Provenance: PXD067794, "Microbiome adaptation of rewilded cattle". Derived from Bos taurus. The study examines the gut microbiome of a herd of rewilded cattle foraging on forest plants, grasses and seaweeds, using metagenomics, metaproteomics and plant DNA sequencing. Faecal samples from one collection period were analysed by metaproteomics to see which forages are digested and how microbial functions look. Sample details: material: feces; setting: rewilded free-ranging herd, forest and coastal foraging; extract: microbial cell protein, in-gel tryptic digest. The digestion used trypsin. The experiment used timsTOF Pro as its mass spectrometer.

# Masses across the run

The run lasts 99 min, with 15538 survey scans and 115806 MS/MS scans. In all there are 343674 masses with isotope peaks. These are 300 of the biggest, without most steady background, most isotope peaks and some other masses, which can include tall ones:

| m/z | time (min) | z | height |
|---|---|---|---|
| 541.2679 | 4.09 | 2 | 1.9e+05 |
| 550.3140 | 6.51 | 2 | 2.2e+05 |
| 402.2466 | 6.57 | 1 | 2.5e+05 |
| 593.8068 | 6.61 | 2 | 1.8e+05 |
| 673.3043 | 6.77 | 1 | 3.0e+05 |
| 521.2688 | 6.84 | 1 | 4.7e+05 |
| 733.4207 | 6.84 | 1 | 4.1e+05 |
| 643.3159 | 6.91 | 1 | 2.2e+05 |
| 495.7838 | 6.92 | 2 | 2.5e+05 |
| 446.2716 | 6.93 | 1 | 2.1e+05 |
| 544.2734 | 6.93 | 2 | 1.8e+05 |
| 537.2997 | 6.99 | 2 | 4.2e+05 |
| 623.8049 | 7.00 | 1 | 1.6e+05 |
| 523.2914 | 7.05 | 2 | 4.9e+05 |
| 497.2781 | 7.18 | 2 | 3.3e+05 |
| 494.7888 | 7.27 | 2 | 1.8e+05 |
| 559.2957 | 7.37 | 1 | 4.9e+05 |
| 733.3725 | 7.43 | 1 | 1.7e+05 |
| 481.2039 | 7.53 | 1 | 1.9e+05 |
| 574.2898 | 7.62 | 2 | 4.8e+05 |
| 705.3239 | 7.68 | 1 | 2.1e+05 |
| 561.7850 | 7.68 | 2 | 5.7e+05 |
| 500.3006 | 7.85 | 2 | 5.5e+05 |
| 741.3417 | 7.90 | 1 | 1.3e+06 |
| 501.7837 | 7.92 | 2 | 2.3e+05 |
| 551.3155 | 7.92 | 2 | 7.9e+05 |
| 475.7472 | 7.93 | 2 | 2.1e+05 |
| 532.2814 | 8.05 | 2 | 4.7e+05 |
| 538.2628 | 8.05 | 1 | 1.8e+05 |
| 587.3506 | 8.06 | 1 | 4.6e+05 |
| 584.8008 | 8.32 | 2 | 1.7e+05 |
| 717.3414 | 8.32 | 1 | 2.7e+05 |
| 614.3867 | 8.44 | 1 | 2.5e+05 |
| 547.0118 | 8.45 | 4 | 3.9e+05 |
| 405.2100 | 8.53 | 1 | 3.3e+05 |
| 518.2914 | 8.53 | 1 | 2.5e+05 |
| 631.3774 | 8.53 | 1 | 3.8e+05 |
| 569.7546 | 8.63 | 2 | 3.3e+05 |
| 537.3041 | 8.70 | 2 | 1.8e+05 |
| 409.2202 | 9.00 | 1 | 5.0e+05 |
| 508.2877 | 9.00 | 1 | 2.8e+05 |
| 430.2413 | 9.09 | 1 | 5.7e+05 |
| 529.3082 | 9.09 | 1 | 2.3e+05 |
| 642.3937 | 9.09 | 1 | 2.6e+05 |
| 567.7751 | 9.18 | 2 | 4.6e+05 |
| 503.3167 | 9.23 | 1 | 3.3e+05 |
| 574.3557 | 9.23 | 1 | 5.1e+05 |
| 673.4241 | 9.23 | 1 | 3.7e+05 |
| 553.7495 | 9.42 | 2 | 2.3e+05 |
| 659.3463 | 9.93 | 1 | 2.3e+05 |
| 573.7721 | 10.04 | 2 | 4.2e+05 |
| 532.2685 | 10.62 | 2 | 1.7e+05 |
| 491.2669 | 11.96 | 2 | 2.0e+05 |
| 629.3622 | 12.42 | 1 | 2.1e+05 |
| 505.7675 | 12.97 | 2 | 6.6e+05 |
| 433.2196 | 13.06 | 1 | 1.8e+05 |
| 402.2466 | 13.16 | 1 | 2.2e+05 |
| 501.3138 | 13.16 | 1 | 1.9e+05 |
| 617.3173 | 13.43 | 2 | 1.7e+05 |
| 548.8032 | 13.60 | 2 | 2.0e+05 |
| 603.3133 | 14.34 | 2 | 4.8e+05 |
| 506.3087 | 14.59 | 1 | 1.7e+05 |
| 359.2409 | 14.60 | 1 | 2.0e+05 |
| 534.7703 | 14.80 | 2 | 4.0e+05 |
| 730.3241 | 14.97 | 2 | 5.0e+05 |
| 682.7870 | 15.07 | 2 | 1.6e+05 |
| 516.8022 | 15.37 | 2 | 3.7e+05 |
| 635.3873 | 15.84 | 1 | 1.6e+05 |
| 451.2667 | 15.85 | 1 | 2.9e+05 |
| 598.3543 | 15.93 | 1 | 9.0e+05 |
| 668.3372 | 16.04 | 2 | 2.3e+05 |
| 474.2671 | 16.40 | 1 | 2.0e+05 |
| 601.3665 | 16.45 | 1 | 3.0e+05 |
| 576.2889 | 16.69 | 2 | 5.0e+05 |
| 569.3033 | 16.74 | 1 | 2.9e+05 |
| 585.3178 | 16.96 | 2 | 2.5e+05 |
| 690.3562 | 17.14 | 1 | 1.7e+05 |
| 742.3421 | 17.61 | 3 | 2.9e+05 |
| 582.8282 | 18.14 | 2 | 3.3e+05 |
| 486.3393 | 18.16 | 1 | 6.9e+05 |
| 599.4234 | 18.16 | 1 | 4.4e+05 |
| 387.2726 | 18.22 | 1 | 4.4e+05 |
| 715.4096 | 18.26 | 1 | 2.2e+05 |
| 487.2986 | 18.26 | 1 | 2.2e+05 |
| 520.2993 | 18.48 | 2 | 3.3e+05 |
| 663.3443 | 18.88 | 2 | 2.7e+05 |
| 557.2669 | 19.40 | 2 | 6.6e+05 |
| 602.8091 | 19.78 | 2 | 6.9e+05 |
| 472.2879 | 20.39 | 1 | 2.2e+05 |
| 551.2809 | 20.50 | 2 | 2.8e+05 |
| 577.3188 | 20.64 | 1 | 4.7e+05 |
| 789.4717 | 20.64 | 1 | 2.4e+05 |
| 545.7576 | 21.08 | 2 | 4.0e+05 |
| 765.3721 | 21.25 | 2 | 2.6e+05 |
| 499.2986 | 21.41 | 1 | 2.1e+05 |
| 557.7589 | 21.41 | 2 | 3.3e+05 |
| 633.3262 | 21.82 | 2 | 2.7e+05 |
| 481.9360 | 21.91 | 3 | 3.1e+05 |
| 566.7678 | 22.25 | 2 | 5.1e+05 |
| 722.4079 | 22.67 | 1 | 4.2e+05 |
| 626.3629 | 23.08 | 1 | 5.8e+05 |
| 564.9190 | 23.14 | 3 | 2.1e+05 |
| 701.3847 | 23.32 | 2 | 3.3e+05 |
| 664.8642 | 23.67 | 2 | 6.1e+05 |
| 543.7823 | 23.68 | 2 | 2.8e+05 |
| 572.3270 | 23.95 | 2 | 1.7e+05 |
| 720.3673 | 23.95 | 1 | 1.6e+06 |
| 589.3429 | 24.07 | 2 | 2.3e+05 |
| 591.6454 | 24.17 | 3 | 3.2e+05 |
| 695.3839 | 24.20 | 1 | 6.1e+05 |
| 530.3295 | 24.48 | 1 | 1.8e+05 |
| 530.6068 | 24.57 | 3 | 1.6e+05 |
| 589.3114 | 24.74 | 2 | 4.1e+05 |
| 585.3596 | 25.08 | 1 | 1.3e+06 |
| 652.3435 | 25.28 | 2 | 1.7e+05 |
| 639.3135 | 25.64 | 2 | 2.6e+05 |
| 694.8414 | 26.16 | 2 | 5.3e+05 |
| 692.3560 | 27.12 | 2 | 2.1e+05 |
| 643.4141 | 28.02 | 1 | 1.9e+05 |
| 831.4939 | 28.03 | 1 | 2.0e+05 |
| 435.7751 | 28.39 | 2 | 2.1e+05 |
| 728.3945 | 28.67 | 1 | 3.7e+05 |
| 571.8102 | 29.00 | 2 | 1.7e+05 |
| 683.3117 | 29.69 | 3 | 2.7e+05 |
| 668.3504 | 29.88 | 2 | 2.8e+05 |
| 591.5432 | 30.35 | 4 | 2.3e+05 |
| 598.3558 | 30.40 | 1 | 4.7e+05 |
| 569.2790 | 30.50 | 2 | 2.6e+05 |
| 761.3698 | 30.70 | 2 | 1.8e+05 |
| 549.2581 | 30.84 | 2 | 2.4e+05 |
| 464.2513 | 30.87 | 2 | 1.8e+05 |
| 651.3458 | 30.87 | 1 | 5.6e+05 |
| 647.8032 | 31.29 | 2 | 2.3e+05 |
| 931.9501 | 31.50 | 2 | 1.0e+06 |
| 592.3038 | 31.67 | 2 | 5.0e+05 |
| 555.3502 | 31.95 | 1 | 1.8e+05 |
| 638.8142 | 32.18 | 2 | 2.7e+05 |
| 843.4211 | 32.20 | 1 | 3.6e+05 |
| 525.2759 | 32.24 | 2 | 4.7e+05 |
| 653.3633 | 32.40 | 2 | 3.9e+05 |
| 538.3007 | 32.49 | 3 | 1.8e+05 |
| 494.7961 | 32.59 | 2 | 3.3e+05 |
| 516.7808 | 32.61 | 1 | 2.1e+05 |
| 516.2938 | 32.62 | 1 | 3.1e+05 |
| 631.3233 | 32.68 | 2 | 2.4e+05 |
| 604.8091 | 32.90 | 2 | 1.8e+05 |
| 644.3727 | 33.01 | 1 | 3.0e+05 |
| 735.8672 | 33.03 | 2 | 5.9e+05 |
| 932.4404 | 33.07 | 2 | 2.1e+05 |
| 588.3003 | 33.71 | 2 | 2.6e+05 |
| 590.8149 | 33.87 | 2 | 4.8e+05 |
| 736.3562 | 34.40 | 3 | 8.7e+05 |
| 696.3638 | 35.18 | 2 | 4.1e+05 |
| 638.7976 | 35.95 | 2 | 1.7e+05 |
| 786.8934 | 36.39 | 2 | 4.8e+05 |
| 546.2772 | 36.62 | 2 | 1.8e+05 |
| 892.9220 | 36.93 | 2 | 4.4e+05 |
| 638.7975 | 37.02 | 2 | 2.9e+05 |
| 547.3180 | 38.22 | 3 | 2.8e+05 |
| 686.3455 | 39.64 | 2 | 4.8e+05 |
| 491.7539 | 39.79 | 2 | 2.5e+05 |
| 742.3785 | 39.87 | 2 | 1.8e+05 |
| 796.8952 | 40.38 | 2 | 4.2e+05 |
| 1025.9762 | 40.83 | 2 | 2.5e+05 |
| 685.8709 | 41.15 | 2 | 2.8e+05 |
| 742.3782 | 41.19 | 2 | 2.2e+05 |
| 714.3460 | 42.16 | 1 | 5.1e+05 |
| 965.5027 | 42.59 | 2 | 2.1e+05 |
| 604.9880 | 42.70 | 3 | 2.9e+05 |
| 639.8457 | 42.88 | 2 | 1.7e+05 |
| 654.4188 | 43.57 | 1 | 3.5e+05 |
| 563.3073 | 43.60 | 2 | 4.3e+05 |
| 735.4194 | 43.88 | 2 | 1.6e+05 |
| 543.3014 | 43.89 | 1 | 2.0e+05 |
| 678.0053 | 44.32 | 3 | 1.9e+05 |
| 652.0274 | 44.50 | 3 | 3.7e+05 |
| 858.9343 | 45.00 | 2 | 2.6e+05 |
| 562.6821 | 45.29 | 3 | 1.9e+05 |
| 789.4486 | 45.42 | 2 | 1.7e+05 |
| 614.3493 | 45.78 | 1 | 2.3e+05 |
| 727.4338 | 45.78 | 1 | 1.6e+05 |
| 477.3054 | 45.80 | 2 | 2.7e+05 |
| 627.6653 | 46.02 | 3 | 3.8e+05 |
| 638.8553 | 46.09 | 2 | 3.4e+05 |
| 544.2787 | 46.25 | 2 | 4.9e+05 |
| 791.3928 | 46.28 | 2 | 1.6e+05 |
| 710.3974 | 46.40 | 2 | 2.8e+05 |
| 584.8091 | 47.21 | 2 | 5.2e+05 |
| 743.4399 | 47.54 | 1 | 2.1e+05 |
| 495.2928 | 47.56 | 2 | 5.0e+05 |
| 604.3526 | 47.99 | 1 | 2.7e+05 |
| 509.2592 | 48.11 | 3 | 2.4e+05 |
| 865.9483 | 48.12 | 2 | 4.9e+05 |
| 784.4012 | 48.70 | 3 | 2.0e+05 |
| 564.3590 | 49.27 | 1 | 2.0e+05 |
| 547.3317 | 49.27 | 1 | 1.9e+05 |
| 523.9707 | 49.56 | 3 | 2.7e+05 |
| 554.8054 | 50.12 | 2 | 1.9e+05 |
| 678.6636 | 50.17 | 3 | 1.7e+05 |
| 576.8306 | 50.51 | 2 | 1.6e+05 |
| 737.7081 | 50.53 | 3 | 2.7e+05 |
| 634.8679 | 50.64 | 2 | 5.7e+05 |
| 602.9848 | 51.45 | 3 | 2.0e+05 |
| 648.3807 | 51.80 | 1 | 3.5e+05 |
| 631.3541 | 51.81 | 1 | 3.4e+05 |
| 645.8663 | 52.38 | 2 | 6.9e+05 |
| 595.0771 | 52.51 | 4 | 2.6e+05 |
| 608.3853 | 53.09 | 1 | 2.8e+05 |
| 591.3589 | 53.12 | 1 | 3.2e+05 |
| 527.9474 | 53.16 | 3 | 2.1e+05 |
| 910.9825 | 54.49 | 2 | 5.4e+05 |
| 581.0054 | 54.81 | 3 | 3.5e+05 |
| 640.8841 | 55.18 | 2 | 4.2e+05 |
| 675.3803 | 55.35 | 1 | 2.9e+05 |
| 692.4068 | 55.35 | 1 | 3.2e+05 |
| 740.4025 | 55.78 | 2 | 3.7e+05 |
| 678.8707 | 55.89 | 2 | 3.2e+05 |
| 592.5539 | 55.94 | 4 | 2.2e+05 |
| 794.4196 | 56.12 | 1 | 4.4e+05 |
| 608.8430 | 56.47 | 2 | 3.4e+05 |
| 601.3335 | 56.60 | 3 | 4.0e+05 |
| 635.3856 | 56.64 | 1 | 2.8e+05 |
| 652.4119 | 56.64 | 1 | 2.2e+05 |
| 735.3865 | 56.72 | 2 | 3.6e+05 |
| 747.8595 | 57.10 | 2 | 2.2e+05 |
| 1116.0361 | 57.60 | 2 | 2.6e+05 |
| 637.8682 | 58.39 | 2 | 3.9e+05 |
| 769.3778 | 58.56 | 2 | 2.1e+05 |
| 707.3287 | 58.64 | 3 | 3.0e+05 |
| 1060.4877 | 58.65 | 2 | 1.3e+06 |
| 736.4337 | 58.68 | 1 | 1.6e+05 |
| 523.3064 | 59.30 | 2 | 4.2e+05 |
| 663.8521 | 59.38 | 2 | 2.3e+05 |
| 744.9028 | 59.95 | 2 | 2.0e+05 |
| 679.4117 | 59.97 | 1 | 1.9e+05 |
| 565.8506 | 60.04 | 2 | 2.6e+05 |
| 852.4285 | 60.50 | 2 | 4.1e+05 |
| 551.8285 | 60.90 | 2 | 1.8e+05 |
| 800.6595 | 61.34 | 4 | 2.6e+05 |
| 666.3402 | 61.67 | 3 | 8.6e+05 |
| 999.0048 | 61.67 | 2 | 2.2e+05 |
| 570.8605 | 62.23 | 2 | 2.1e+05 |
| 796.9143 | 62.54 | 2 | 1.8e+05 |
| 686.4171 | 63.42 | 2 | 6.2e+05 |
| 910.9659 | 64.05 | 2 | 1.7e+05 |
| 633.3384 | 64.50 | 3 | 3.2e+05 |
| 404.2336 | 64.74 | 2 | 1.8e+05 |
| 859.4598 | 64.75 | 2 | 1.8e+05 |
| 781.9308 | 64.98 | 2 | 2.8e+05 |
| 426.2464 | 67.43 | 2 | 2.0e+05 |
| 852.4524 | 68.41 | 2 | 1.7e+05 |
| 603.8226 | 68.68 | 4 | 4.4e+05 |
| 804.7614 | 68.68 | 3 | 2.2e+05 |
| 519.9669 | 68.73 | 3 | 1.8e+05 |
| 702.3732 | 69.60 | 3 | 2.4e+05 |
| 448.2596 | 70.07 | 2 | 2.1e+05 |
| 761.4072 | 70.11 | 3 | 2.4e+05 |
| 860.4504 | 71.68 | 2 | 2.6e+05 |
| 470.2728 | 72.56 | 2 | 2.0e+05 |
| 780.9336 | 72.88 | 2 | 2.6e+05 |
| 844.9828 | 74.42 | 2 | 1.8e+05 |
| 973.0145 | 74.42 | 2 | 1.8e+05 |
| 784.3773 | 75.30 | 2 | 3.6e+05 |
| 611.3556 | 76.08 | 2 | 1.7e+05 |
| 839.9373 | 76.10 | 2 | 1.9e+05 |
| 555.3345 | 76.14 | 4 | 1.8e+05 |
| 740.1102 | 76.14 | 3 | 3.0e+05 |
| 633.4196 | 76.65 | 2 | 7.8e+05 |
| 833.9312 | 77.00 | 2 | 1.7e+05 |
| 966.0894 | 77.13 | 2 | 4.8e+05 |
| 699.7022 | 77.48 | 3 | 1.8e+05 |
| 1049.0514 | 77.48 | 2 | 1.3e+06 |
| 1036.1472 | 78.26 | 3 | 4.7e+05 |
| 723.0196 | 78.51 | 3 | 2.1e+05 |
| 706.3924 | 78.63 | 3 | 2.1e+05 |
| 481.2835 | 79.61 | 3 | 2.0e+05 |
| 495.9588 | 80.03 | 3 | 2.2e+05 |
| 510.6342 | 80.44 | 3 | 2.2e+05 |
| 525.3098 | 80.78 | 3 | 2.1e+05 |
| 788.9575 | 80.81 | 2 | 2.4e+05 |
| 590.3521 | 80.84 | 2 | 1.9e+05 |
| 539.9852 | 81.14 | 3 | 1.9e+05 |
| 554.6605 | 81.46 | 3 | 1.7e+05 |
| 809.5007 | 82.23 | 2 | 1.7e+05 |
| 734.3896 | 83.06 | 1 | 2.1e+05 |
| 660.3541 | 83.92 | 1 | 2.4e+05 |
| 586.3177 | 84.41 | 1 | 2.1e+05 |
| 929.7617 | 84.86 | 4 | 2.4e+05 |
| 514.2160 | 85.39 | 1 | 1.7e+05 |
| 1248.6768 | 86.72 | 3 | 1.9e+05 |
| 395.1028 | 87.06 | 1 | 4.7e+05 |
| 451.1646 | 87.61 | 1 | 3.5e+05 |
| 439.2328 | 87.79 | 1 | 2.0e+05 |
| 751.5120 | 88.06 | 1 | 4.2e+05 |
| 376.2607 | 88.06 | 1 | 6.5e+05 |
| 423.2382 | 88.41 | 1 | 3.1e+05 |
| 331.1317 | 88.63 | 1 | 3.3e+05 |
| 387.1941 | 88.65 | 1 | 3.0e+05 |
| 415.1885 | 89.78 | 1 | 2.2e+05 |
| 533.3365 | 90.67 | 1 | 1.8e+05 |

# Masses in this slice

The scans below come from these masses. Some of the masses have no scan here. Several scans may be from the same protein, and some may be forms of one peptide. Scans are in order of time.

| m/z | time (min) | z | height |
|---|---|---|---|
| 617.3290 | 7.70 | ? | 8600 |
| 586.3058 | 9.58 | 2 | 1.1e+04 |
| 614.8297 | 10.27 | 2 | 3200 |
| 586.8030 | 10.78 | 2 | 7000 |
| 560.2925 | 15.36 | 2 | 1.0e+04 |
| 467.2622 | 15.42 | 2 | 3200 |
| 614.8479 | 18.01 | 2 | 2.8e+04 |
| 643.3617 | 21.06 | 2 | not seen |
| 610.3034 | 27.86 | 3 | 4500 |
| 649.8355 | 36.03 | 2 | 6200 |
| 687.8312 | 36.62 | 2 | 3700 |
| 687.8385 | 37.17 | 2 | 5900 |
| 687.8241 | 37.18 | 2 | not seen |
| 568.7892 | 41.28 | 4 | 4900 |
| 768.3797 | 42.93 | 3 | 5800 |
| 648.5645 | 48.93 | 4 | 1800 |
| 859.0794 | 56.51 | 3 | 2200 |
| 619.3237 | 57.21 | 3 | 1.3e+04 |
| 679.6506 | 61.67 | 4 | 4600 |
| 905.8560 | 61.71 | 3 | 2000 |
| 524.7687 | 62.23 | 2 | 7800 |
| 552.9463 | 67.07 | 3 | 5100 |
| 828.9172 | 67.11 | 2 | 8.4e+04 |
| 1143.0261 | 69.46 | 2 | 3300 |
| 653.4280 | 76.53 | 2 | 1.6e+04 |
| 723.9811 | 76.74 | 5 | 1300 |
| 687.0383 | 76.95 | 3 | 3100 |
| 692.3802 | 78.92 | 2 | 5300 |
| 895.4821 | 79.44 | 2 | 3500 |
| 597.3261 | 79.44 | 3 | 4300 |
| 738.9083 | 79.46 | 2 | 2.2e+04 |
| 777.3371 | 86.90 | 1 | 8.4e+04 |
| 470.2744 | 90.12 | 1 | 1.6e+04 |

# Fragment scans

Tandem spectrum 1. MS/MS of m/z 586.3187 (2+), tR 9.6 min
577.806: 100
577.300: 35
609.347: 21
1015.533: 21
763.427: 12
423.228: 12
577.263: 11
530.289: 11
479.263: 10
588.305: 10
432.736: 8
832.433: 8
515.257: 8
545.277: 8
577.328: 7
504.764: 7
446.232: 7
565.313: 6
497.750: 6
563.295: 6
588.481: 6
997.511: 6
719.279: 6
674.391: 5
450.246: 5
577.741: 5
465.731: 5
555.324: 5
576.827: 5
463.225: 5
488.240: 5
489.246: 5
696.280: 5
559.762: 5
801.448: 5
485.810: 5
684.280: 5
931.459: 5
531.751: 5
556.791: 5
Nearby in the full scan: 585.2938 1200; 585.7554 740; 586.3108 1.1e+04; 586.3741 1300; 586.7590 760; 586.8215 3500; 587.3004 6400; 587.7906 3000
Explained peaks:
563.30,y5
1015.53,y9
609.35,b5
763.43,b7
577.81,parent-NH3²⁺
Possible sequences:
* RPQQVPGYAR [very likely]

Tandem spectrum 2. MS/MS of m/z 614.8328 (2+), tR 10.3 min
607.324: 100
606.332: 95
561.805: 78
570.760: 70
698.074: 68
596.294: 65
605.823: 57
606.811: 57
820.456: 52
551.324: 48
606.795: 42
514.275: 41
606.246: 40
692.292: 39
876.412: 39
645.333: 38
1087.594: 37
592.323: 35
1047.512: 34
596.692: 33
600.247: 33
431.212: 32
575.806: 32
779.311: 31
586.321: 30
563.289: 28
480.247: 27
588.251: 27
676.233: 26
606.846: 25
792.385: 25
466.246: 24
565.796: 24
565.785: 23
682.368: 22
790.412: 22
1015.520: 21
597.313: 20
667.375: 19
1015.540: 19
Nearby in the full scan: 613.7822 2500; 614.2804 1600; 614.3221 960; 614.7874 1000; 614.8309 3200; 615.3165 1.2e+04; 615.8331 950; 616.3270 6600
Explained peaks:
466.25,y4
563.29,y5
790.41,y7
1015.54,y9
820.46,b7
645.33,y6-NH3
605.82,parent-H2O²⁺
606.33,parent-NH3²⁺
Possible sequences:
* [+57.0215]-RPQQVPGYAR [toss-up]

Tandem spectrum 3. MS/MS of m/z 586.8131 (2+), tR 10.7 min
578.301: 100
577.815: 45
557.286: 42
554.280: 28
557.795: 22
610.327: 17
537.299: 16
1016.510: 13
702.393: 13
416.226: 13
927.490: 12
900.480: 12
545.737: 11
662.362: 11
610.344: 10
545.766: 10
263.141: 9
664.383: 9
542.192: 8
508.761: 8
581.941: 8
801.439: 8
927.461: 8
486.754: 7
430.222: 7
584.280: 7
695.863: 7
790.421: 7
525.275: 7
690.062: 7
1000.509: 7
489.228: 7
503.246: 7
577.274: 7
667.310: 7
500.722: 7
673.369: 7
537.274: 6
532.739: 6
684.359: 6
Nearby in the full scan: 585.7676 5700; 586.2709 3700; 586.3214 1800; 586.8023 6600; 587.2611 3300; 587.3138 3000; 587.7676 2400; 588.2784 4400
Explained peaks:
662.36,y6
790.42,y7
1016.51,y9
508.76,y9²⁺
610.33,b5
927.46,b8
577.82,parent-H2O²⁺
578.30,parent-NH3²⁺
Possible sequences:
* RPQ[+0.9840]QVPGYAR [toss-up]
* RPQQ[+0.9840]VPGYAR [long shot]

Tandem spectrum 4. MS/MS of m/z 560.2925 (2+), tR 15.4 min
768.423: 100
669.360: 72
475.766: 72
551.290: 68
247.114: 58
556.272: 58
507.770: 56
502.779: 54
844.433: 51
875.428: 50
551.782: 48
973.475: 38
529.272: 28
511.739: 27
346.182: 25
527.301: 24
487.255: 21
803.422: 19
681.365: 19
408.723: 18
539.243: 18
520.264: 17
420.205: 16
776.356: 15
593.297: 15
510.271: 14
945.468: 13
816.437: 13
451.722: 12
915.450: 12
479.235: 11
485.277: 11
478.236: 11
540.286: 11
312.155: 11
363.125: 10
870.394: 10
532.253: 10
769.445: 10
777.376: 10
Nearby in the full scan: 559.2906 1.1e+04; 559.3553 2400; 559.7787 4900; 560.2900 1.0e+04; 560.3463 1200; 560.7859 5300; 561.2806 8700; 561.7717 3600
Explained peaks:
593.30,y5
502.78,y9²⁺
527.30,b5
681.37,b7
844.43,b8
973.48,b9
478.24,y4-H2O
510.27,b5-NH3
816.44,a8
551.29,parent-H2O²⁺
551.78,parent-NH3²⁺
Possible sequences:
* DALRAPGYEK [near certain]

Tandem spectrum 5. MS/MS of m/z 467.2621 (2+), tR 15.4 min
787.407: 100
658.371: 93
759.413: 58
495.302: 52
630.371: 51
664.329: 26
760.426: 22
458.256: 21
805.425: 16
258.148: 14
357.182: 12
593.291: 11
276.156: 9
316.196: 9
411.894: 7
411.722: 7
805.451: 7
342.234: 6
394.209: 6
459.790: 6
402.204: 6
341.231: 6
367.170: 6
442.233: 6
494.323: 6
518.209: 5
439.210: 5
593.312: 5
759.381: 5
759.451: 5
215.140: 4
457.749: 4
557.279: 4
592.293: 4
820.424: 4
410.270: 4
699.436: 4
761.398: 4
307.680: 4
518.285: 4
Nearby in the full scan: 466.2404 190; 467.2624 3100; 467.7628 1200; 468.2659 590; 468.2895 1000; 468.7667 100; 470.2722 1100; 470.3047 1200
Against scan 4, this peptide measures about 186.06 Da lighter. Shared peaks include that scan's y5. Shifted by that mass: scan 4's b5 to 341.23 (b3 here), b7 to 495.30 (b5 here), b8 to 658.37 (b6 here), b9 to 787.41 (b7 here).
Explained peaks:
276.16,y2
439.21,y3
593.29,y5
664.33,y6
820.42,y7
341.23,b3
495.30,b5
658.37,b6
787.41,b7
394.21,b7²⁺
258.15,y2-H2O
402.20,y7-NH3²⁺
630.37,a6
759.41,a7
458.26,parent-H2O²⁺
Possible sequences:
* LRAPGYEK [near certain]

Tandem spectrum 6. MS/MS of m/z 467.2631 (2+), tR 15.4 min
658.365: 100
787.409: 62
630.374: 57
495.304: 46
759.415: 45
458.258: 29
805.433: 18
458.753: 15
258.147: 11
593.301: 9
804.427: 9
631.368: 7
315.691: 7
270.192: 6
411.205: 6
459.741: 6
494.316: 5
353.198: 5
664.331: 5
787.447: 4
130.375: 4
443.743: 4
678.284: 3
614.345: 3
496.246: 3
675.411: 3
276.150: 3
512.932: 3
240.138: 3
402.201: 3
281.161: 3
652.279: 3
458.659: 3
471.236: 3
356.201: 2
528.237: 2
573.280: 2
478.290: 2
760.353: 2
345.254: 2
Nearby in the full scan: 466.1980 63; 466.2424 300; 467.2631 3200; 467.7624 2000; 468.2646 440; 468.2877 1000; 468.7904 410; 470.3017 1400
The same precursor as scan 5 and at about the same time. The peaks in common include scan 5's b5, b6, b7, y2, y5 and y6.
Explained peaks:
276.15,y2
496.25,y4
593.30,y5
664.33,y6
270.19,b2
495.30,b5
658.37,b6
787.41,b7
258.15,y2-H2O
402.20,y7-NH3²⁺
630.37,a6
759.42,a7
458.26,parent-H2O²⁺
458.75,parent-NH3²⁺
Possible sequences:
* LRAPGYEK [near certain]

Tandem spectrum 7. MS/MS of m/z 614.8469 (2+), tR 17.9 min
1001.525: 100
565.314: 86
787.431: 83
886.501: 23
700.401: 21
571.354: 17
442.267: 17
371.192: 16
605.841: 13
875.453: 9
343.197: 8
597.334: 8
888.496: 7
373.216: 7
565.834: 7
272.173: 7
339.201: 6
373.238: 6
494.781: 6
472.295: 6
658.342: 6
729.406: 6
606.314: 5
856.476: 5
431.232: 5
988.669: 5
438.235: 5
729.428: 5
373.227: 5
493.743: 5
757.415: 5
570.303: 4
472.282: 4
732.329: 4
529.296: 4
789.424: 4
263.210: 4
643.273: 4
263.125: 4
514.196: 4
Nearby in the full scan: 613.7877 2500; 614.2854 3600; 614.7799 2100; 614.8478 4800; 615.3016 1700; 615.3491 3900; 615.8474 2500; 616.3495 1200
Explained peaks:
272.17,y2
373.22,y3
472.28,y4
571.35,y5
700.40,y6
787.43,y7
886.50,y8
1001.53,y9
565.31,y10²⁺
343.20,b3
442.27,b4
529.30,b5
658.34,b6
757.42,b7
856.48,b8
605.84,parent-H2O²⁺
Possible sequences:
* VKDVSEVVTPR [near certain]

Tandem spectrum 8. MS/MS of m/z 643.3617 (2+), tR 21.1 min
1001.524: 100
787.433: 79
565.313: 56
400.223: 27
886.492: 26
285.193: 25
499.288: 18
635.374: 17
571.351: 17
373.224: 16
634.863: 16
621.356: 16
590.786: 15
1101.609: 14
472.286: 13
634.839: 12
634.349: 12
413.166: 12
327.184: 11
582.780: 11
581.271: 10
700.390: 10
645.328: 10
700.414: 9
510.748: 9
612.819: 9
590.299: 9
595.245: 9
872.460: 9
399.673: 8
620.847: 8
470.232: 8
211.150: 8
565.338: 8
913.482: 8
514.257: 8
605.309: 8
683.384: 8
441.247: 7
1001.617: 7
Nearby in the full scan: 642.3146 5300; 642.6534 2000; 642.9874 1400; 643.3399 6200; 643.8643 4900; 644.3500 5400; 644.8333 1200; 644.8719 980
Against scan 7, this peptide measures about 57.03 Da heavier. Recurring here: that scan's y3, y4, y5, y6, y7, y8, y9 and y10²⁺. Shifted by that mass: that scan's b3 to 400.22, b4 to 499.29.
Explained peaks:
373.22,y3
472.29,y4
571.35,y5
700.39,y6
787.43,y7
886.49,y8
1001.52,y9
565.31,y10²⁺
285.19,b2
400.22,b3
499.29,b4
913.48,b8
683.38,y6-NH3
634.35,parent-H2O²⁺
634.84,parent-NH3²⁺
Possible sequences:
* [+57.0215]-VKDVSEVVTPR [very likely]

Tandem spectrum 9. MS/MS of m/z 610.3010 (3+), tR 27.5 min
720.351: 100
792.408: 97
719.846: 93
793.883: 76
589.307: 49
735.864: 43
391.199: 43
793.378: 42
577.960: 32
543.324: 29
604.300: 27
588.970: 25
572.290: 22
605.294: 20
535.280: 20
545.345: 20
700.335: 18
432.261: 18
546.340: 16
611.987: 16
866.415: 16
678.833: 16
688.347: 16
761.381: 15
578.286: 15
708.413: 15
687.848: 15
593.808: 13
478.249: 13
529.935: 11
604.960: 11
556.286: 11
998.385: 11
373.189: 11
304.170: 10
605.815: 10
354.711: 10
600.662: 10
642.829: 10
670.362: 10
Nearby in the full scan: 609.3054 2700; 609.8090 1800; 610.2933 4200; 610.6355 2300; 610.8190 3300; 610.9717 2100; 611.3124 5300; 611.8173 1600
Explained peaks:
700.34,y5
478.25,y8²⁺
719.85,y12²⁺
793.38,y13²⁺
391.20,b3
687.85,y12-CH4SO²⁺
761.38,y13-CH4SO²⁺
373.19,b3-H2O
604.30,parent-H2O³⁺
688.35,y12-CH4SO²⁺ iso1
720.35,y12²⁺ iso1
793.88,y13²⁺ iso1
Possible sequences:
* DKFPQEEAAIDKYM[+15.9949]K [very likely]

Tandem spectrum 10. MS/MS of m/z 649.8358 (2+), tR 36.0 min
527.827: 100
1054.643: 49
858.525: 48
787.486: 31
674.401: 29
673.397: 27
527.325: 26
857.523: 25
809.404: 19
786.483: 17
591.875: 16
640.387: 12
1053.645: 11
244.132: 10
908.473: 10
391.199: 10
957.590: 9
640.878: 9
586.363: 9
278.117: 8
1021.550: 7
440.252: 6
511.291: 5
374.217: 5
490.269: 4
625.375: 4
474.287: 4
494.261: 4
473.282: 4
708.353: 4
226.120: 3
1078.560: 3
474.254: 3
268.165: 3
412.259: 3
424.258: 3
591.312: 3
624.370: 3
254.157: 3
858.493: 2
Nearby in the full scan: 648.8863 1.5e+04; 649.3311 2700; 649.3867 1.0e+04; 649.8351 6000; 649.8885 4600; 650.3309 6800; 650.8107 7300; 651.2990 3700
Explained peaks:
474.25,y4
708.35,y6
809.40,y7
908.47,y8
1021.55,y9
511.29,y9²⁺
1078.56,y10
278.12,b2
391.20,b3
490.27,b4
591.31,b5
Possible sequences:
* [+57.0215]-YGLVTYATEPK [toss-up]

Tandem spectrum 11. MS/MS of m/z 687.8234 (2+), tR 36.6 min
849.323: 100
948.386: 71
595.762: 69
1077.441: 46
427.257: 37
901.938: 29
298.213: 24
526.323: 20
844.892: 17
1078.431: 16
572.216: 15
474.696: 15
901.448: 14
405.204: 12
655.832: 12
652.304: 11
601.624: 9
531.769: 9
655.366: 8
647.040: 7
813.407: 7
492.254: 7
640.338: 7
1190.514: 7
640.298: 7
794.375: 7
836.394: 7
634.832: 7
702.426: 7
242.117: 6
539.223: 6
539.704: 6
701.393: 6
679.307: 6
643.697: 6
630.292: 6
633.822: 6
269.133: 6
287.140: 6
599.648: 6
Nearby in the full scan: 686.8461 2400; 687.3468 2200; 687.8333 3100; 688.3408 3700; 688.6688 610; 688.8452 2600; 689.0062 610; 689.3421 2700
Explained peaks:
572.22,y4
849.32,y6
948.39,y7
474.70,y7²⁺
1077.44,y8
539.22,y8²⁺
1190.51,y9
595.76,y9²⁺
652.30,y10²⁺
298.21,b3
427.26,b4
526.32,b5
679.31,parent-NH3²⁺
Possible sequences:
* ALLEVYNM[+15.9949]M[+31.9898]SR [very likely]

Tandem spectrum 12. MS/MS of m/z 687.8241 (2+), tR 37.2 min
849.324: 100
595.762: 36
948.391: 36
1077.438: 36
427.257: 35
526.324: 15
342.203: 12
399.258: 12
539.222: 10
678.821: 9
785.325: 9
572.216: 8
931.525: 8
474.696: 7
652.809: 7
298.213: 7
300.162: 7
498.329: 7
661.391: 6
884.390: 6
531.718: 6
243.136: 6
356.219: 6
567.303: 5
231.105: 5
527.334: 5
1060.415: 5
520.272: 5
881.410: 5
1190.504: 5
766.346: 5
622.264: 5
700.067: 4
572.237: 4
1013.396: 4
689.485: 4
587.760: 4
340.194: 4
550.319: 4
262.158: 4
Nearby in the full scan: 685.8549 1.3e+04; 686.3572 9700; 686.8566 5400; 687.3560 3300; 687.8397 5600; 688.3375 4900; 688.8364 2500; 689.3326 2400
The same precursor as scan 11. A modification may sit on another residue here, which would move the fragments between the two sites. Recurring here: scan 11's y4, y6, y7, y7²⁺, y8, y8²⁺, y9 and y9²⁺.
Explained peaks:
572.22,y4
849.32,y6
948.39,y7
474.70,y7²⁺
1077.44,y8
539.22,y8²⁺
1190.50,y9
595.76,y9²⁺
298.21,b3
427.26,b4
526.32,b5
622.26,y5-CH4SO
785.33,y6-CH4SO
884.39,y7-CH4SO
1060.42,y8-NH3
399.26,a4
498.33,a5
678.82,parent-H2O²⁺
243.14,LE internal
342.20,LEV internal
356.22,LLE internal
Possible sequences:
* ALLEVYNM[+31.9898]M[+15.9949]SR [very likely]

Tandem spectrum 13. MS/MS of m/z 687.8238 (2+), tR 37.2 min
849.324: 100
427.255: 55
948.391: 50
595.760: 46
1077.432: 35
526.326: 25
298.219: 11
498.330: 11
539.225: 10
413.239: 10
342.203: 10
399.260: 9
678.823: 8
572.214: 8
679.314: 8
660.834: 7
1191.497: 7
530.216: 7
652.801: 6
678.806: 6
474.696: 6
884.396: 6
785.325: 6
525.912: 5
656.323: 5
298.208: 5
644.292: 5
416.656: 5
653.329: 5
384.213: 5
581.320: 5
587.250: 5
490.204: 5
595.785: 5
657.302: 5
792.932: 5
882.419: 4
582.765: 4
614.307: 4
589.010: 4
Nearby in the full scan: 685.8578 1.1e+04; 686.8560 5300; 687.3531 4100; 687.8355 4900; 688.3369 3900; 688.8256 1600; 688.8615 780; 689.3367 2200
Same precursor as scan 12 and at about the same time. Recurring here: that scan's b5, y4, y6, y7, y7²⁺, y8, y8²⁺ and y9²⁺.
Explained peaks:
572.21,y4
849.32,y6
948.39,y7
474.70,y7²⁺
1077.43,y8
539.23,y8²⁺
595.76,y9²⁺
298.21,b3
427.26,b4
526.33,b5
785.33,y6-CH4SO
416.66,y6-NH3²⁺
884.40,y7-CH4SO
530.22,y8-H2O²⁺
587.25,y9-NH3²⁺
399.26,a4
498.33,a5
678.82,parent-H2O²⁺
679.31,parent-NH3²⁺
342.20,LEV internal
Possible sequences:
* ALLEVYNM[+31.9898]M[+15.9949]SR [very likely]

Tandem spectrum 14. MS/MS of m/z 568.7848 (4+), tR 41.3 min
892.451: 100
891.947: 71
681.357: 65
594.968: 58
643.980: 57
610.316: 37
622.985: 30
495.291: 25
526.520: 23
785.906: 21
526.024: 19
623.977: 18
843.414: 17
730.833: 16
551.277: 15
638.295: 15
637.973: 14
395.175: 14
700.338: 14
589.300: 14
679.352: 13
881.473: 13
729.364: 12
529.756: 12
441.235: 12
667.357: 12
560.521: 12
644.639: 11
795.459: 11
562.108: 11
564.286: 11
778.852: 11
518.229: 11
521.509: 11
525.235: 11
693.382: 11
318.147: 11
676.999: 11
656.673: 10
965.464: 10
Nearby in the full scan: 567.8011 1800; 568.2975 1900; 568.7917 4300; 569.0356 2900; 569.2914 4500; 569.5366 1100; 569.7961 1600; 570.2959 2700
Explained peaks:
495.29,y4
610.32,y5
681.36,y6
881.47,y8
441.24,y8²⁺
785.91,y14²⁺
843.41,y15²⁺
891.95,y16²⁺
594.97,y16³⁺
965.46,y17²⁺
643.98,y17³⁺
677.00,y18³⁺
730.83,b14-H2O²⁺
564.29,parent-H2O⁴⁺
318.15,AVM[+15.9949] internal
892.45,y16²⁺ iso1
Possible sequences:
* ATAVM[+15.9949]PDGQ[+0.9840]FKDISLADYKGK [likely]

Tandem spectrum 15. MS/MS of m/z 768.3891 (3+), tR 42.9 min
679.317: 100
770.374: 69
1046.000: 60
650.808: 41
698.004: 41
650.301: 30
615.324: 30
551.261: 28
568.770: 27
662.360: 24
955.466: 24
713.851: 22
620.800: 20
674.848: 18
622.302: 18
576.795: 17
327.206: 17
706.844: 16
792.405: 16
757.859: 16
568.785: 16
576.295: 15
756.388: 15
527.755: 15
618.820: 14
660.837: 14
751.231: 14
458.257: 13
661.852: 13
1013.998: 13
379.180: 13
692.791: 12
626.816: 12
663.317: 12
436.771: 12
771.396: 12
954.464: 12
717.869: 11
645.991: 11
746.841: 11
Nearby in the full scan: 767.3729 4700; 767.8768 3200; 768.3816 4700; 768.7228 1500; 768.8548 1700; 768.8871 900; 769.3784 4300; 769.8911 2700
Explained peaks:
379.18,y3
551.26,y5
622.30,y6
679.32,y7
792.41,y8
955.47,y9
576.30,y11²⁺
626.82,y12²⁺
1046.00,y19²⁺
576.80,b10²⁺
674.85,b12²⁺
756.39,b13²⁺
615.32,y7-CH4SO
1014.00,y19-CH4SO²⁺
954.46,b18-NH3²⁺
Possible sequences:
* VIPSIQHM[+15.9949]ETPVYLGATAGM[+15.9949]R [very likely]

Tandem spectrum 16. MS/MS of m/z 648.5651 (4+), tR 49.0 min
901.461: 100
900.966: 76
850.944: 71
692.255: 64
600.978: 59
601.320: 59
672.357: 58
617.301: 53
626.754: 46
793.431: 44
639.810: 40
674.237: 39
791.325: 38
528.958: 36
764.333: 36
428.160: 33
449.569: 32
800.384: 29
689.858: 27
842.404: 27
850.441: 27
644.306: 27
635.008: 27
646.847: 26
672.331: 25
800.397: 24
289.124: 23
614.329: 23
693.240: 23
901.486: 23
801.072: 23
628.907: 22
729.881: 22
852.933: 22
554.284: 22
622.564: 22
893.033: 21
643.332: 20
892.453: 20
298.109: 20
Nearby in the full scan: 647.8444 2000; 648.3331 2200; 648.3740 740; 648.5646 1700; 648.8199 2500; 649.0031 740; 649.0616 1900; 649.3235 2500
Explained peaks:
672.36,y11²⁺
528.96,y13³⁺
850.44,y14²⁺
900.97,y15²⁺
600.98,y15³⁺
692.26,b6
791.33,b7
892.45,y15-NH3²⁺
674.24,b6-H2O
644.31,parent-NH3⁴⁺
901.46,y15²⁺ iso1
Possible sequences:
* SSEADW[+15.9949]VTDQLNQINYADHKLK [long shot]

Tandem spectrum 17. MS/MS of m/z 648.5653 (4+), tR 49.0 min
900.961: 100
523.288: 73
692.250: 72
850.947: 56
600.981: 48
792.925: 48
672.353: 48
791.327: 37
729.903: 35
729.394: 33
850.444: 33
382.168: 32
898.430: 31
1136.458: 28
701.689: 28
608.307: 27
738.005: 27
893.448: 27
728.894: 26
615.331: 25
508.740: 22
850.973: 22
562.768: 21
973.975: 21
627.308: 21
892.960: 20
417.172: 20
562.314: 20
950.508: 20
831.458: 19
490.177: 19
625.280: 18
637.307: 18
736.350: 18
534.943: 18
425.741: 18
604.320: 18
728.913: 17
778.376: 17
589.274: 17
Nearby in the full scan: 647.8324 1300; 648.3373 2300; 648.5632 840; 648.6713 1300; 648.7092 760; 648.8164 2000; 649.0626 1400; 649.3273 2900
Explained peaks:
615.33,y10²⁺
672.35,y11²⁺
728.89,y12²⁺
792.93,y13²⁺
850.44,y14²⁺
900.96,y15²⁺
600.98,y15³⁺
950.51,y16²⁺
490.18,b5
692.25,b6
791.33,b7
417.17,DW[+15.9949]V internal
729.39,y12²⁺ iso1
850.95,y14²⁺ iso1
Possible sequences:
* SSEADW[+15.9949]VTDQLNQINYADHKLK [toss-up]

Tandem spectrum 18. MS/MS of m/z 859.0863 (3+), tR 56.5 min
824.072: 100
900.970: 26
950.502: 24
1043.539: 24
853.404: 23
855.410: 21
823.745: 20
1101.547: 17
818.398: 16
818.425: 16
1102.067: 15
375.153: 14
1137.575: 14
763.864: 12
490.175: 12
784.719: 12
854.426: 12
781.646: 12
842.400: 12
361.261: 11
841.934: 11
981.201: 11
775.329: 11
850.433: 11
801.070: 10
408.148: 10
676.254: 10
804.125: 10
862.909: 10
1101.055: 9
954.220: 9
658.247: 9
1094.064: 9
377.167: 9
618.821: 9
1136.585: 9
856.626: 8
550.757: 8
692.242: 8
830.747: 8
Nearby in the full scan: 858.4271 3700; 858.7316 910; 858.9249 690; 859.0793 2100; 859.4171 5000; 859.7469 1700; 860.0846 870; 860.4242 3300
Explained peaks:
850.43,y14²⁺
900.97,y15²⁺
950.50,y16²⁺
1043.54,y17²⁺
1101.06,y18²⁺
1136.59,y19²⁺
801.07,y20³⁺
375.15,b4
490.18,b5
676.25,b6
775.33,b7
841.93,y14-NH3²⁺
658.25,b6-H2O
853.40,parent-NH3³⁺
1101.55,y18²⁺ iso1
Possible sequences:
* SSEADWVTDQLNQINYADHKLK [very likely]

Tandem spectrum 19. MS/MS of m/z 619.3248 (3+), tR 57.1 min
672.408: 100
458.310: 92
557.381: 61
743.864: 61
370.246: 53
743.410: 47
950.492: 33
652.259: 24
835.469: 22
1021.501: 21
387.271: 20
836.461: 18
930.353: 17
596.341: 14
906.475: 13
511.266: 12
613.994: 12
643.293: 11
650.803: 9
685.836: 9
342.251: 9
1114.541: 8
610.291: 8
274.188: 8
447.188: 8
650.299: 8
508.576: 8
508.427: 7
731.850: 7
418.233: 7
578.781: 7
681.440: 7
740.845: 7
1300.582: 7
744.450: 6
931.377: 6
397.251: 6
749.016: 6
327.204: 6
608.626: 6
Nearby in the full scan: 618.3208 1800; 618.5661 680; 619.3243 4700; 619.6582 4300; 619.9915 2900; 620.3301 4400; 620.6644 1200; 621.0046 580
Explained peaks:
274.19,y2
387.27,y3
458.31,y4
557.38,y5
672.41,y6
835.47,y7
950.49,y8
743.86,y12²⁺
370.25,b4
596.34,b6
743.41,b7
906.48,b8
1021.50,b9
650.30,b11²⁺
342.25,a4
652.26,PEFYD internal
650.80,b11²⁺ iso1
Possible sequences:
* AKGIPEFYDYDVALVR [near certain]

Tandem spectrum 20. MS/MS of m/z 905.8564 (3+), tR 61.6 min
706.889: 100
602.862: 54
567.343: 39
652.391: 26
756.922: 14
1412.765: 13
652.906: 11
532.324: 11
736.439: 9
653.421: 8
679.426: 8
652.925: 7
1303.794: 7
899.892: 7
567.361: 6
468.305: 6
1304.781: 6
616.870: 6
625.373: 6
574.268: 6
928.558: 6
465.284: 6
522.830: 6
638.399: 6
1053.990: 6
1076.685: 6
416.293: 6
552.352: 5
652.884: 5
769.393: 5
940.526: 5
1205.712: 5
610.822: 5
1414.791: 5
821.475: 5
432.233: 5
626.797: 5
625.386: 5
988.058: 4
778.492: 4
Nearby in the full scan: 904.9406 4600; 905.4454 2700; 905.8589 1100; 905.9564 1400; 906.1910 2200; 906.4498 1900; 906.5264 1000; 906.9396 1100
Explained peaks:
416.29,y3
1412.77,y13
706.89,y13²⁺
625.37,b7
567.34,b12²⁺
602.86,b13²⁺
1303.79,b14
652.39,b14²⁺
736.44,b16²⁺
821.48,b18-H2O²⁺
Possible sequences:
* GVAGALRPLVQAAVPATSESPVLDLKR [toss-up]

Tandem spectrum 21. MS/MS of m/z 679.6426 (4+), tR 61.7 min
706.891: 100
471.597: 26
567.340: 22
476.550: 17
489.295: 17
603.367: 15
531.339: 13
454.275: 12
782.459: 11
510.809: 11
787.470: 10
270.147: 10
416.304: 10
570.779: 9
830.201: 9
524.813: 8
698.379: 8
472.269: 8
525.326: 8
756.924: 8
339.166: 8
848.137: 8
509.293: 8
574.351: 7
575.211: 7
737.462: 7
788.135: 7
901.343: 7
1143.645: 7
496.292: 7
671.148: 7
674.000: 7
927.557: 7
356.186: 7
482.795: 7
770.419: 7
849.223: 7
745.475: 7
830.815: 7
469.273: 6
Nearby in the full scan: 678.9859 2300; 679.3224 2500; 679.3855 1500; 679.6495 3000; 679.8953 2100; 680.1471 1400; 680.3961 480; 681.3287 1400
Explained peaks:
416.30,y3
927.56,y8
1143.65,y10
706.89,y13²⁺
471.60,y13³⁺
787.47,y22³⁺
356.19,b5
469.27,b6
567.34,b12²⁺
698.38,y13-NH3²⁺
270.15,PAT internal
Possible sequences:
* GVAGALRPLVQAAVPATSESPVLDLKR [very likely]

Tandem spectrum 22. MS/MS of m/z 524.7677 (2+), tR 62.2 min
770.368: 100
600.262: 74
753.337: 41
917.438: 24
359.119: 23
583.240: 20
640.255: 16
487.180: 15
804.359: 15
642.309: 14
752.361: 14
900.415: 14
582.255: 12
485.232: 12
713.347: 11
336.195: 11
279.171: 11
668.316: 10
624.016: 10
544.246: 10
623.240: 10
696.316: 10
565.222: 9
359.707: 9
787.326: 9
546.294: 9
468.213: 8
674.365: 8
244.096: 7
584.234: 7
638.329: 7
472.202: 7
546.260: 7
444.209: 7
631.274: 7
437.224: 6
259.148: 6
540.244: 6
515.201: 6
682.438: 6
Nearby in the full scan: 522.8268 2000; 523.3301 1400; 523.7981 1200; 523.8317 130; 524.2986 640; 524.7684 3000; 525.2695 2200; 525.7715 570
Explained peaks:
279.17,y2
336.20,y3
485.23,b4
600.26,b5
713.35,b6
770.37,b7
917.44,b8
546.29,y5-H2O
468.21,b4-NH3
582.26,b5-H2O
583.24,b5-NH3
696.32,b6-NH3
752.36,b7-H2O
753.34,b7-NH3
900.42,b8-NH3
359.12,NED internal
472.20,LNED internal
Possible sequences:
* QLNEDLGFL [toss-up]
* LQNEDLGFL [long shot]

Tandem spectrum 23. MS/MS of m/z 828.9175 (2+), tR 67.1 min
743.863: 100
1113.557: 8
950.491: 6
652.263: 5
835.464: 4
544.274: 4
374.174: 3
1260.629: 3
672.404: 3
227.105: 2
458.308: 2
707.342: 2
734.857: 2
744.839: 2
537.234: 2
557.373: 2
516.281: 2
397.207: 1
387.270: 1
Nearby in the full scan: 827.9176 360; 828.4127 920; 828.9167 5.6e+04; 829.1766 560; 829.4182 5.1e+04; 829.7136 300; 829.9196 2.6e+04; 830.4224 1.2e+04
Relative to scan 19, the neutral mass is about 199.13 Da lighter. Shared peaks include that scan's y3, y4, y5, y6, y7, y8 and y12²⁺. Shifted by that mass: scan 19's b6 to 397.21 (b4 here), b7 to 544.27 (b5 here), b8 to 707.34 (b6 here).
Explained peaks:
387.27,y3
458.31,y4
557.37,y5
672.40,y6
835.46,y7
950.49,y8
1113.56,y9
1260.63,y10
743.86,y12²⁺
397.21,b4
544.27,b5
707.34,b6
734.86,y12-H2O²⁺
516.28,a5
537.23,PEFY internal
652.26,PEFYD internal
Possible sequences:
* GIPEFYDYDVALVR [near certain]

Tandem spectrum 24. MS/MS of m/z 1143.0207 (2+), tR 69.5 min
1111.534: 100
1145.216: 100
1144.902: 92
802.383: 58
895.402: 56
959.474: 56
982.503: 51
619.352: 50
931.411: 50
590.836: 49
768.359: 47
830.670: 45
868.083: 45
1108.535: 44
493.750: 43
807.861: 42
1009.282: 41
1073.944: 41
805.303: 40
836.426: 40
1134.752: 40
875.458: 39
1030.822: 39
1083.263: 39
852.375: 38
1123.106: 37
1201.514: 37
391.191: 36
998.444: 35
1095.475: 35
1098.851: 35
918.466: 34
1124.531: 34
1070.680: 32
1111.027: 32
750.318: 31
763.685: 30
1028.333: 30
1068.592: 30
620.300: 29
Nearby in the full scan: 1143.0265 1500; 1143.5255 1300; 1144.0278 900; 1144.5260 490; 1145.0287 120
Explained peaks:
391.19,y3
620.30,y10²⁺
802.38,b7
931.41,b8
1111.03,parent-CH4SO²⁺
Possible sequences:
* LQGM[+15.9949]ENLEDVFVQM[+15.9949]LDESR [toss-up]

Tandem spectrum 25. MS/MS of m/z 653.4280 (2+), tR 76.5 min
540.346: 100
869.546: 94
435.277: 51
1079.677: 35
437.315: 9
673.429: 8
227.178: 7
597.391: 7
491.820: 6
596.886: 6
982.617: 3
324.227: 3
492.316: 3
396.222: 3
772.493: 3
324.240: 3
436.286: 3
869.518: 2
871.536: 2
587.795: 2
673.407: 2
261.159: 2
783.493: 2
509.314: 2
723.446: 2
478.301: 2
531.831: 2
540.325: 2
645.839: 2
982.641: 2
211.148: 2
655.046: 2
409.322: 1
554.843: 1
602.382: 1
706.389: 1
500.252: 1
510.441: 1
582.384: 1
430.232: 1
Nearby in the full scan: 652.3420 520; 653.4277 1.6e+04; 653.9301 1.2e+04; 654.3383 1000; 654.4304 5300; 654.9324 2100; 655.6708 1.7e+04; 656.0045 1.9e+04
Explained peaks:
602.38,y5
673.43,y6
772.49,y7
869.55,y8
435.28,y8²⁺
982.64,y9
491.82,y9²⁺
1079.68,y10
540.35,y10²⁺
596.89,y11²⁺
227.18,b2
324.23,b3
437.32,b4
531.83,y10-NH3²⁺
396.22,PVAQ internal
478.30,PLPVA internal
597.39,y11²⁺ iso1
Possible sequences:
* ILPLPVAQLLTK [near certain]

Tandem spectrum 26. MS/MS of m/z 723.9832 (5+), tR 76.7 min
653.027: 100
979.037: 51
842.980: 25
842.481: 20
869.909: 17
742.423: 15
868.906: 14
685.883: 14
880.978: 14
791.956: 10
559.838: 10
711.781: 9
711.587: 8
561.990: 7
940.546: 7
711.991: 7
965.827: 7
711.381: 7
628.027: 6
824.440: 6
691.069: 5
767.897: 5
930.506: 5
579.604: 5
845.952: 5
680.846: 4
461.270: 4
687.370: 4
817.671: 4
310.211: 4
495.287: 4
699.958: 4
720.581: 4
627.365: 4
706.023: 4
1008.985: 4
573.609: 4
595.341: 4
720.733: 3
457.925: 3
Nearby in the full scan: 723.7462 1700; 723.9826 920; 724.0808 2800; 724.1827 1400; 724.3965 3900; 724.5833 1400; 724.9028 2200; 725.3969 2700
Explained peaks:
559.84,y9²⁺
685.88,y11²⁺
742.42,y12²⁺
495.29,y12³⁺
791.96,y13²⁺
842.48,y14²⁺
561.99,y14³⁺
940.55,y16²⁺
627.37,y16³⁺
680.85,b12²⁺
868.91,b16²⁺
579.60,b16³⁺
1008.99,b19-NH3²⁺
720.58,parent-NH3⁵⁺
842.98,y14²⁺ iso1
Possible sequences:
* HVIIIM[+15.9949]TDGLHNM[+15.9949]GGDPVTVIHDIRYLLDIGR [toss-up]

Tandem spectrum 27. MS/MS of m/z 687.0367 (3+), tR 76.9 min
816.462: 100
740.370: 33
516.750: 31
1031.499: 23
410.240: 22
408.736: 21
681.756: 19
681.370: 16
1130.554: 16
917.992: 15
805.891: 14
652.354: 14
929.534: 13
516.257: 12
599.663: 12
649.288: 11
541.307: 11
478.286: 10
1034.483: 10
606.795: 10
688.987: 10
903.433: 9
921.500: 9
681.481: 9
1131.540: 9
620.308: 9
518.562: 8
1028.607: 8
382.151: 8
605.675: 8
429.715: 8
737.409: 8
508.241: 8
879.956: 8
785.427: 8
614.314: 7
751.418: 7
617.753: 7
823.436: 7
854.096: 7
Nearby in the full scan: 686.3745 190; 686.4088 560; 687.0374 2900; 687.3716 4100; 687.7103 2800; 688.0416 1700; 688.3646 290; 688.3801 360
Explained peaks:
816.46,y6
408.74,y6²⁺
929.53,y7
1028.61,y8
740.37,b6
903.43,b7
1031.50,b8
516.26,b8²⁺
1130.55,b9
382.15,b3-H2O
681.37,parent-NH3³⁺
Possible sequences:
* DFHINLYQVLPW[+15.9949]LKEK [long shot]

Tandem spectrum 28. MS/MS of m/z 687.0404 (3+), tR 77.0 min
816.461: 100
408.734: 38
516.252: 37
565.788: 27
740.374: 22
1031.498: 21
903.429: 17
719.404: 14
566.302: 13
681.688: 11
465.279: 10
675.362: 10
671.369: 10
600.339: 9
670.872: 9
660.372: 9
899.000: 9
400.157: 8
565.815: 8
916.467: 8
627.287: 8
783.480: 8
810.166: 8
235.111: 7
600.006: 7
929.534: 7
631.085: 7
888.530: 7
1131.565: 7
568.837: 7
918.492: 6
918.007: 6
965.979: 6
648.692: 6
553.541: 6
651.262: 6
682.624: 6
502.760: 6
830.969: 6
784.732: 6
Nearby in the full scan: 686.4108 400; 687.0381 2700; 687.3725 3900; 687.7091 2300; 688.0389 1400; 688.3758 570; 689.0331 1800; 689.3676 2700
Explained peaks:
719.40,y5
816.46,y6
408.73,y6²⁺
929.53,y7
465.28,y7²⁺
660.37,y10²⁺
899.00,y14²⁺
648.69,y15³⁺
400.16,b3
627.29,b5
740.37,b6
903.43,b7
1031.50,b8
516.25,b8²⁺
565.79,b9²⁺
235.11,a2
Possible sequences:
* DFHINLYQVLPW[+15.9949]LKEK [toss-up]

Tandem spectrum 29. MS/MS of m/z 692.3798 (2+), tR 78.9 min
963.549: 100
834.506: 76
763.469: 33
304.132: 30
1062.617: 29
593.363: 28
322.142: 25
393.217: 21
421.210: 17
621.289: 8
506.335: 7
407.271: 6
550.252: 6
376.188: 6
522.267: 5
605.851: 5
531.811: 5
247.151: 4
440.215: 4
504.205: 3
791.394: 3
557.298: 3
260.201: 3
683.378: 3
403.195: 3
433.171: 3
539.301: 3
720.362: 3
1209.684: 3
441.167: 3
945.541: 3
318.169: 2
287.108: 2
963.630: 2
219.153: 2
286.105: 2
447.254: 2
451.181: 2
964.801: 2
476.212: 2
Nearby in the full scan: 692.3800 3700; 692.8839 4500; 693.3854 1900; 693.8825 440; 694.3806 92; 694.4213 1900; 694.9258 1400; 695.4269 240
Explained peaks:
260.20,y2
407.27,y3
506.34,y4
593.36,y5
763.47,y7
834.51,y8
963.55,y9
1062.62,y10
531.81,y10²⁺
1209.68,y11
322.14,b3
421.21,b4
550.25,b5
621.29,b6
791.39,b8
945.54,y9-H2O
304.13,b3-H2O
403.20,b4-H2O
683.38,parent-H2O²⁺
376.19,FVE internal
Possible sequences:
* SSFVEAAVSVFLK [near certain]

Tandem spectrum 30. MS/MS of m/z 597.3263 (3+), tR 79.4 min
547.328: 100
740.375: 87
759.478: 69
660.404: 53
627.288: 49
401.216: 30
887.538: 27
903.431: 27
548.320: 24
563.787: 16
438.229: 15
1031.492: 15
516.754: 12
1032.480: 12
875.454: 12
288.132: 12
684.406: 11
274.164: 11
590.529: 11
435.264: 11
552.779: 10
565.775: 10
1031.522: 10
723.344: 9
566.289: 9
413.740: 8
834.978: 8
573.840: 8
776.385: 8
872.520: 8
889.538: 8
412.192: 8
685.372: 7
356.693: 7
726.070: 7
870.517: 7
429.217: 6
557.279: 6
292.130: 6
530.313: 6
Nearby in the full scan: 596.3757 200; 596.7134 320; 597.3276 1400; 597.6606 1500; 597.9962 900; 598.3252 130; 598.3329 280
Explained peaks:
547.33,y4
274.16,y4²⁺
660.40,y5
759.48,y6
887.54,y7
627.29,b5
740.38,b6
903.43,b7
1031.49,b8
565.78,b9²⁺
870.52,y7-NH3
573.84,y9-NH3²⁺
723.34,b6-NH3
557.28,b9-NH3²⁺
288.13,PW[+3.9949] internal
292.13,YQ internal
401.22,LPW[+3.9949] internal
Possible sequences:
* DFHINLYQVLPW[+3.9949]LK [toss-up]

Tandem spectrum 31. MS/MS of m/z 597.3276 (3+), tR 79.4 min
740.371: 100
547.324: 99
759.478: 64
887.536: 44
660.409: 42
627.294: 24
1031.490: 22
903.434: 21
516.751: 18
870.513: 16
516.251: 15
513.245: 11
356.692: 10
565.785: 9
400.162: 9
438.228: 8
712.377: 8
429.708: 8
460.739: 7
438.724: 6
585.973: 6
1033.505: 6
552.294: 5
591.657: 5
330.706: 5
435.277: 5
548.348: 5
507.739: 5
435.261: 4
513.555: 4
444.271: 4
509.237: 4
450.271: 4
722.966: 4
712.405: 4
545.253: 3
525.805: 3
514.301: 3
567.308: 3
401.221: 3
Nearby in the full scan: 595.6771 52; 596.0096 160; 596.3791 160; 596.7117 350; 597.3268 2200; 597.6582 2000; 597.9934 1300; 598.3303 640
Explained peaks:
450.27,y3
547.32,y4
660.41,y5
330.71,y5²⁺
759.48,y6
887.54,y7
444.27,y7²⁺
525.81,y8²⁺
400.16,b3
513.25,b4
627.29,b5
740.37,b6
903.43,b7
1031.49,b8
516.25,b8²⁺
565.79,b9²⁺
870.51,y7-NH3
507.74,b8-NH3²⁺
712.38,a6
591.66,parent-NH3³⁺
401.22,LPW[+3.9949] internal
514.30,LPW[+3.9949]L internal
516.75,b8²⁺ iso1
Possible sequences:
* DFHINLYQVLPW[+3.9949]LK [very likely]

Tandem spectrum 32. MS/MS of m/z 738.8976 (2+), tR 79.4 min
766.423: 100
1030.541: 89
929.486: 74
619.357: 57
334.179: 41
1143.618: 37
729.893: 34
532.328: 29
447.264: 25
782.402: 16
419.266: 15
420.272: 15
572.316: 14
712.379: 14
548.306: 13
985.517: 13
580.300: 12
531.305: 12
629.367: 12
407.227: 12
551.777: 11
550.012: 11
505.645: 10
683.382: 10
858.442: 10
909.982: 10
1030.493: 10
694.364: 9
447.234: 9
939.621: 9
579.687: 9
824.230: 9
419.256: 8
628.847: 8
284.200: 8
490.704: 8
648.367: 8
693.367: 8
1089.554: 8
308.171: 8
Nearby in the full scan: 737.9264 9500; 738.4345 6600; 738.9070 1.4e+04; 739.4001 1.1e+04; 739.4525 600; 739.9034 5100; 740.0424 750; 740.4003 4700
Explained peaks:
532.33,y4
619.36,y5
766.42,y6
929.49,y7
1030.54,y8
1143.62,y9
572.32,y9²⁺
628.85,y10²⁺
334.18,b3
447.26,b4
548.31,b5
858.44,b7
648.37,y11-H2O²⁺
693.37,b6-H2O
419.27,a4
729.89,parent-H2O²⁺
284.20,GLL internal
Possible sequences:
* YGLLTYFSPFLR [near certain]

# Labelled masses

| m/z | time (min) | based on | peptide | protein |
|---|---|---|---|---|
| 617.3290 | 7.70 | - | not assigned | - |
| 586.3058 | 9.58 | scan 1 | RPQQVPGYAR | CFB |
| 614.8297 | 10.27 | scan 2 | [+57.0215]-RPQQVPGYAR (only a guess) | CFB, if the peptide is right |
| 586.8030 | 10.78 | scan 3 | RPQ[+0.9840]QVPGYAR (uncertain) | CFB, if the peptide is right |
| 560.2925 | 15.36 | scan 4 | DALRAPGYEK | CFB |
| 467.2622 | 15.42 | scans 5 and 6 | LRAPGYEK | CFB |
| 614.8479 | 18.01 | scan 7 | VKDVSEVVTPR | CFB |
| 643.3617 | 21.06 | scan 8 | [+57.0215]-VKDVSEVVTPR | CFB |
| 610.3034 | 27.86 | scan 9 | DKFPQEEAAIDKYM[+15.9949]K | RETSAT |
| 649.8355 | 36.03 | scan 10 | [+57.0215]-YGLVTYATEPK (only a guess) | CFB, if the peptide is right |
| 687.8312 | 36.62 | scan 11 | ALLEVYNM[+15.9949]M[+31.9898]SR | CFB |
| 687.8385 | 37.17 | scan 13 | ALLEVYNM[+31.9898]M[+15.9949]SR | CFB |
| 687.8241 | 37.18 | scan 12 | ALLEVYNM[+31.9898]M[+15.9949]SR | CFB |
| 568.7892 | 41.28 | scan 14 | ATAVM[+15.9949]PDGQ[+0.9840]FKDISLADYKGK (uncertain) | PRDX1, if the peptide is right |
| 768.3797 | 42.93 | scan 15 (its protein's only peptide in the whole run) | VIPSIQHM[+15.9949]ETPVYLGATAGM[+15.9949]R | ENTPD1 (rests on one peptide) |
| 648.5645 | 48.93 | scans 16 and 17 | SSEADW[+15.9949]VTDQLNQINYADHKLK (only a guess) | CFB, if the peptide is right |
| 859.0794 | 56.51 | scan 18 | SSEADWVTDQLNQINYADHKLK | CFB |
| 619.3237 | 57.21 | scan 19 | AKGIPEFYDYDVALVR | CFB |
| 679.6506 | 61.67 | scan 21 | GVAGALRPLVQAAVPATSESPVLDLKR | UQCRFS1 |
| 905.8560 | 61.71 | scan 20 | GVAGALRPLVQAAVPATSESPVLDLKR (uncertain) | UQCRFS1, if the peptide is right |
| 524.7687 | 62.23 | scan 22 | QLNEDLGFL (only a guess) | - |
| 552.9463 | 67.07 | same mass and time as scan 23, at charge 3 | GIPEFYDYDVALVR | CFB |
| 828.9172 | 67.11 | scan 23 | GIPEFYDYDVALVR | CFB |
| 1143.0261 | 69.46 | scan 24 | LQGM[+15.9949]ENLEDVFVQM[+15.9949]LDESR (uncertain) | CFB, if the peptide is right |
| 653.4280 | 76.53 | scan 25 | ILPLPVAQLLTK | RETSAT |
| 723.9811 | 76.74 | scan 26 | HVIIIM[+15.9949]TDGLHNM[+15.9949]GGDPVTVIHDIRYLLDIGR (uncertain) | CFB, if the peptide is right |
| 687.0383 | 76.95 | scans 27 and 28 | DFHINLYQVLPW[+15.9949]LKEK (only a guess) | CFB, if the peptide is right |
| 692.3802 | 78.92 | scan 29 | SSFVEAAVSVFLK | RETSAT |
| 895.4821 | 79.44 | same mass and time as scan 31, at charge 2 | DFHINLYQVLPW[+3.9949]LK | CFB |
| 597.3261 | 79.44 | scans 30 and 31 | DFHINLYQVLPW[+3.9949]LK | CFB |
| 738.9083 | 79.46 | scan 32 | YGLLTYFSPFLR | RETSAT |
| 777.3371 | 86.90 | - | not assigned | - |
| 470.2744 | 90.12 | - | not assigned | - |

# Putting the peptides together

- Scans 1, 4, 5, 6, 7, 8, 11, 12, 13, 18, 19, 23 and 31: 9 peptides of Complement factor B (CFB, P81187). These scans cover residues 329-350, 358-368, 566-581, 659-679 and 727-750 of its 761 residues. Scans 2, 3, 10, 16, 17, 24, 26, 27, 28 and 30 may belong here too.
- Scans 9, 25, 29 and 32: 4 peptides of All-trans-retinol 13,14-reductase (RETSAT, E1BDK9). These scans cover residues 181-195, 212-235 and 490-502 of its 609 residues.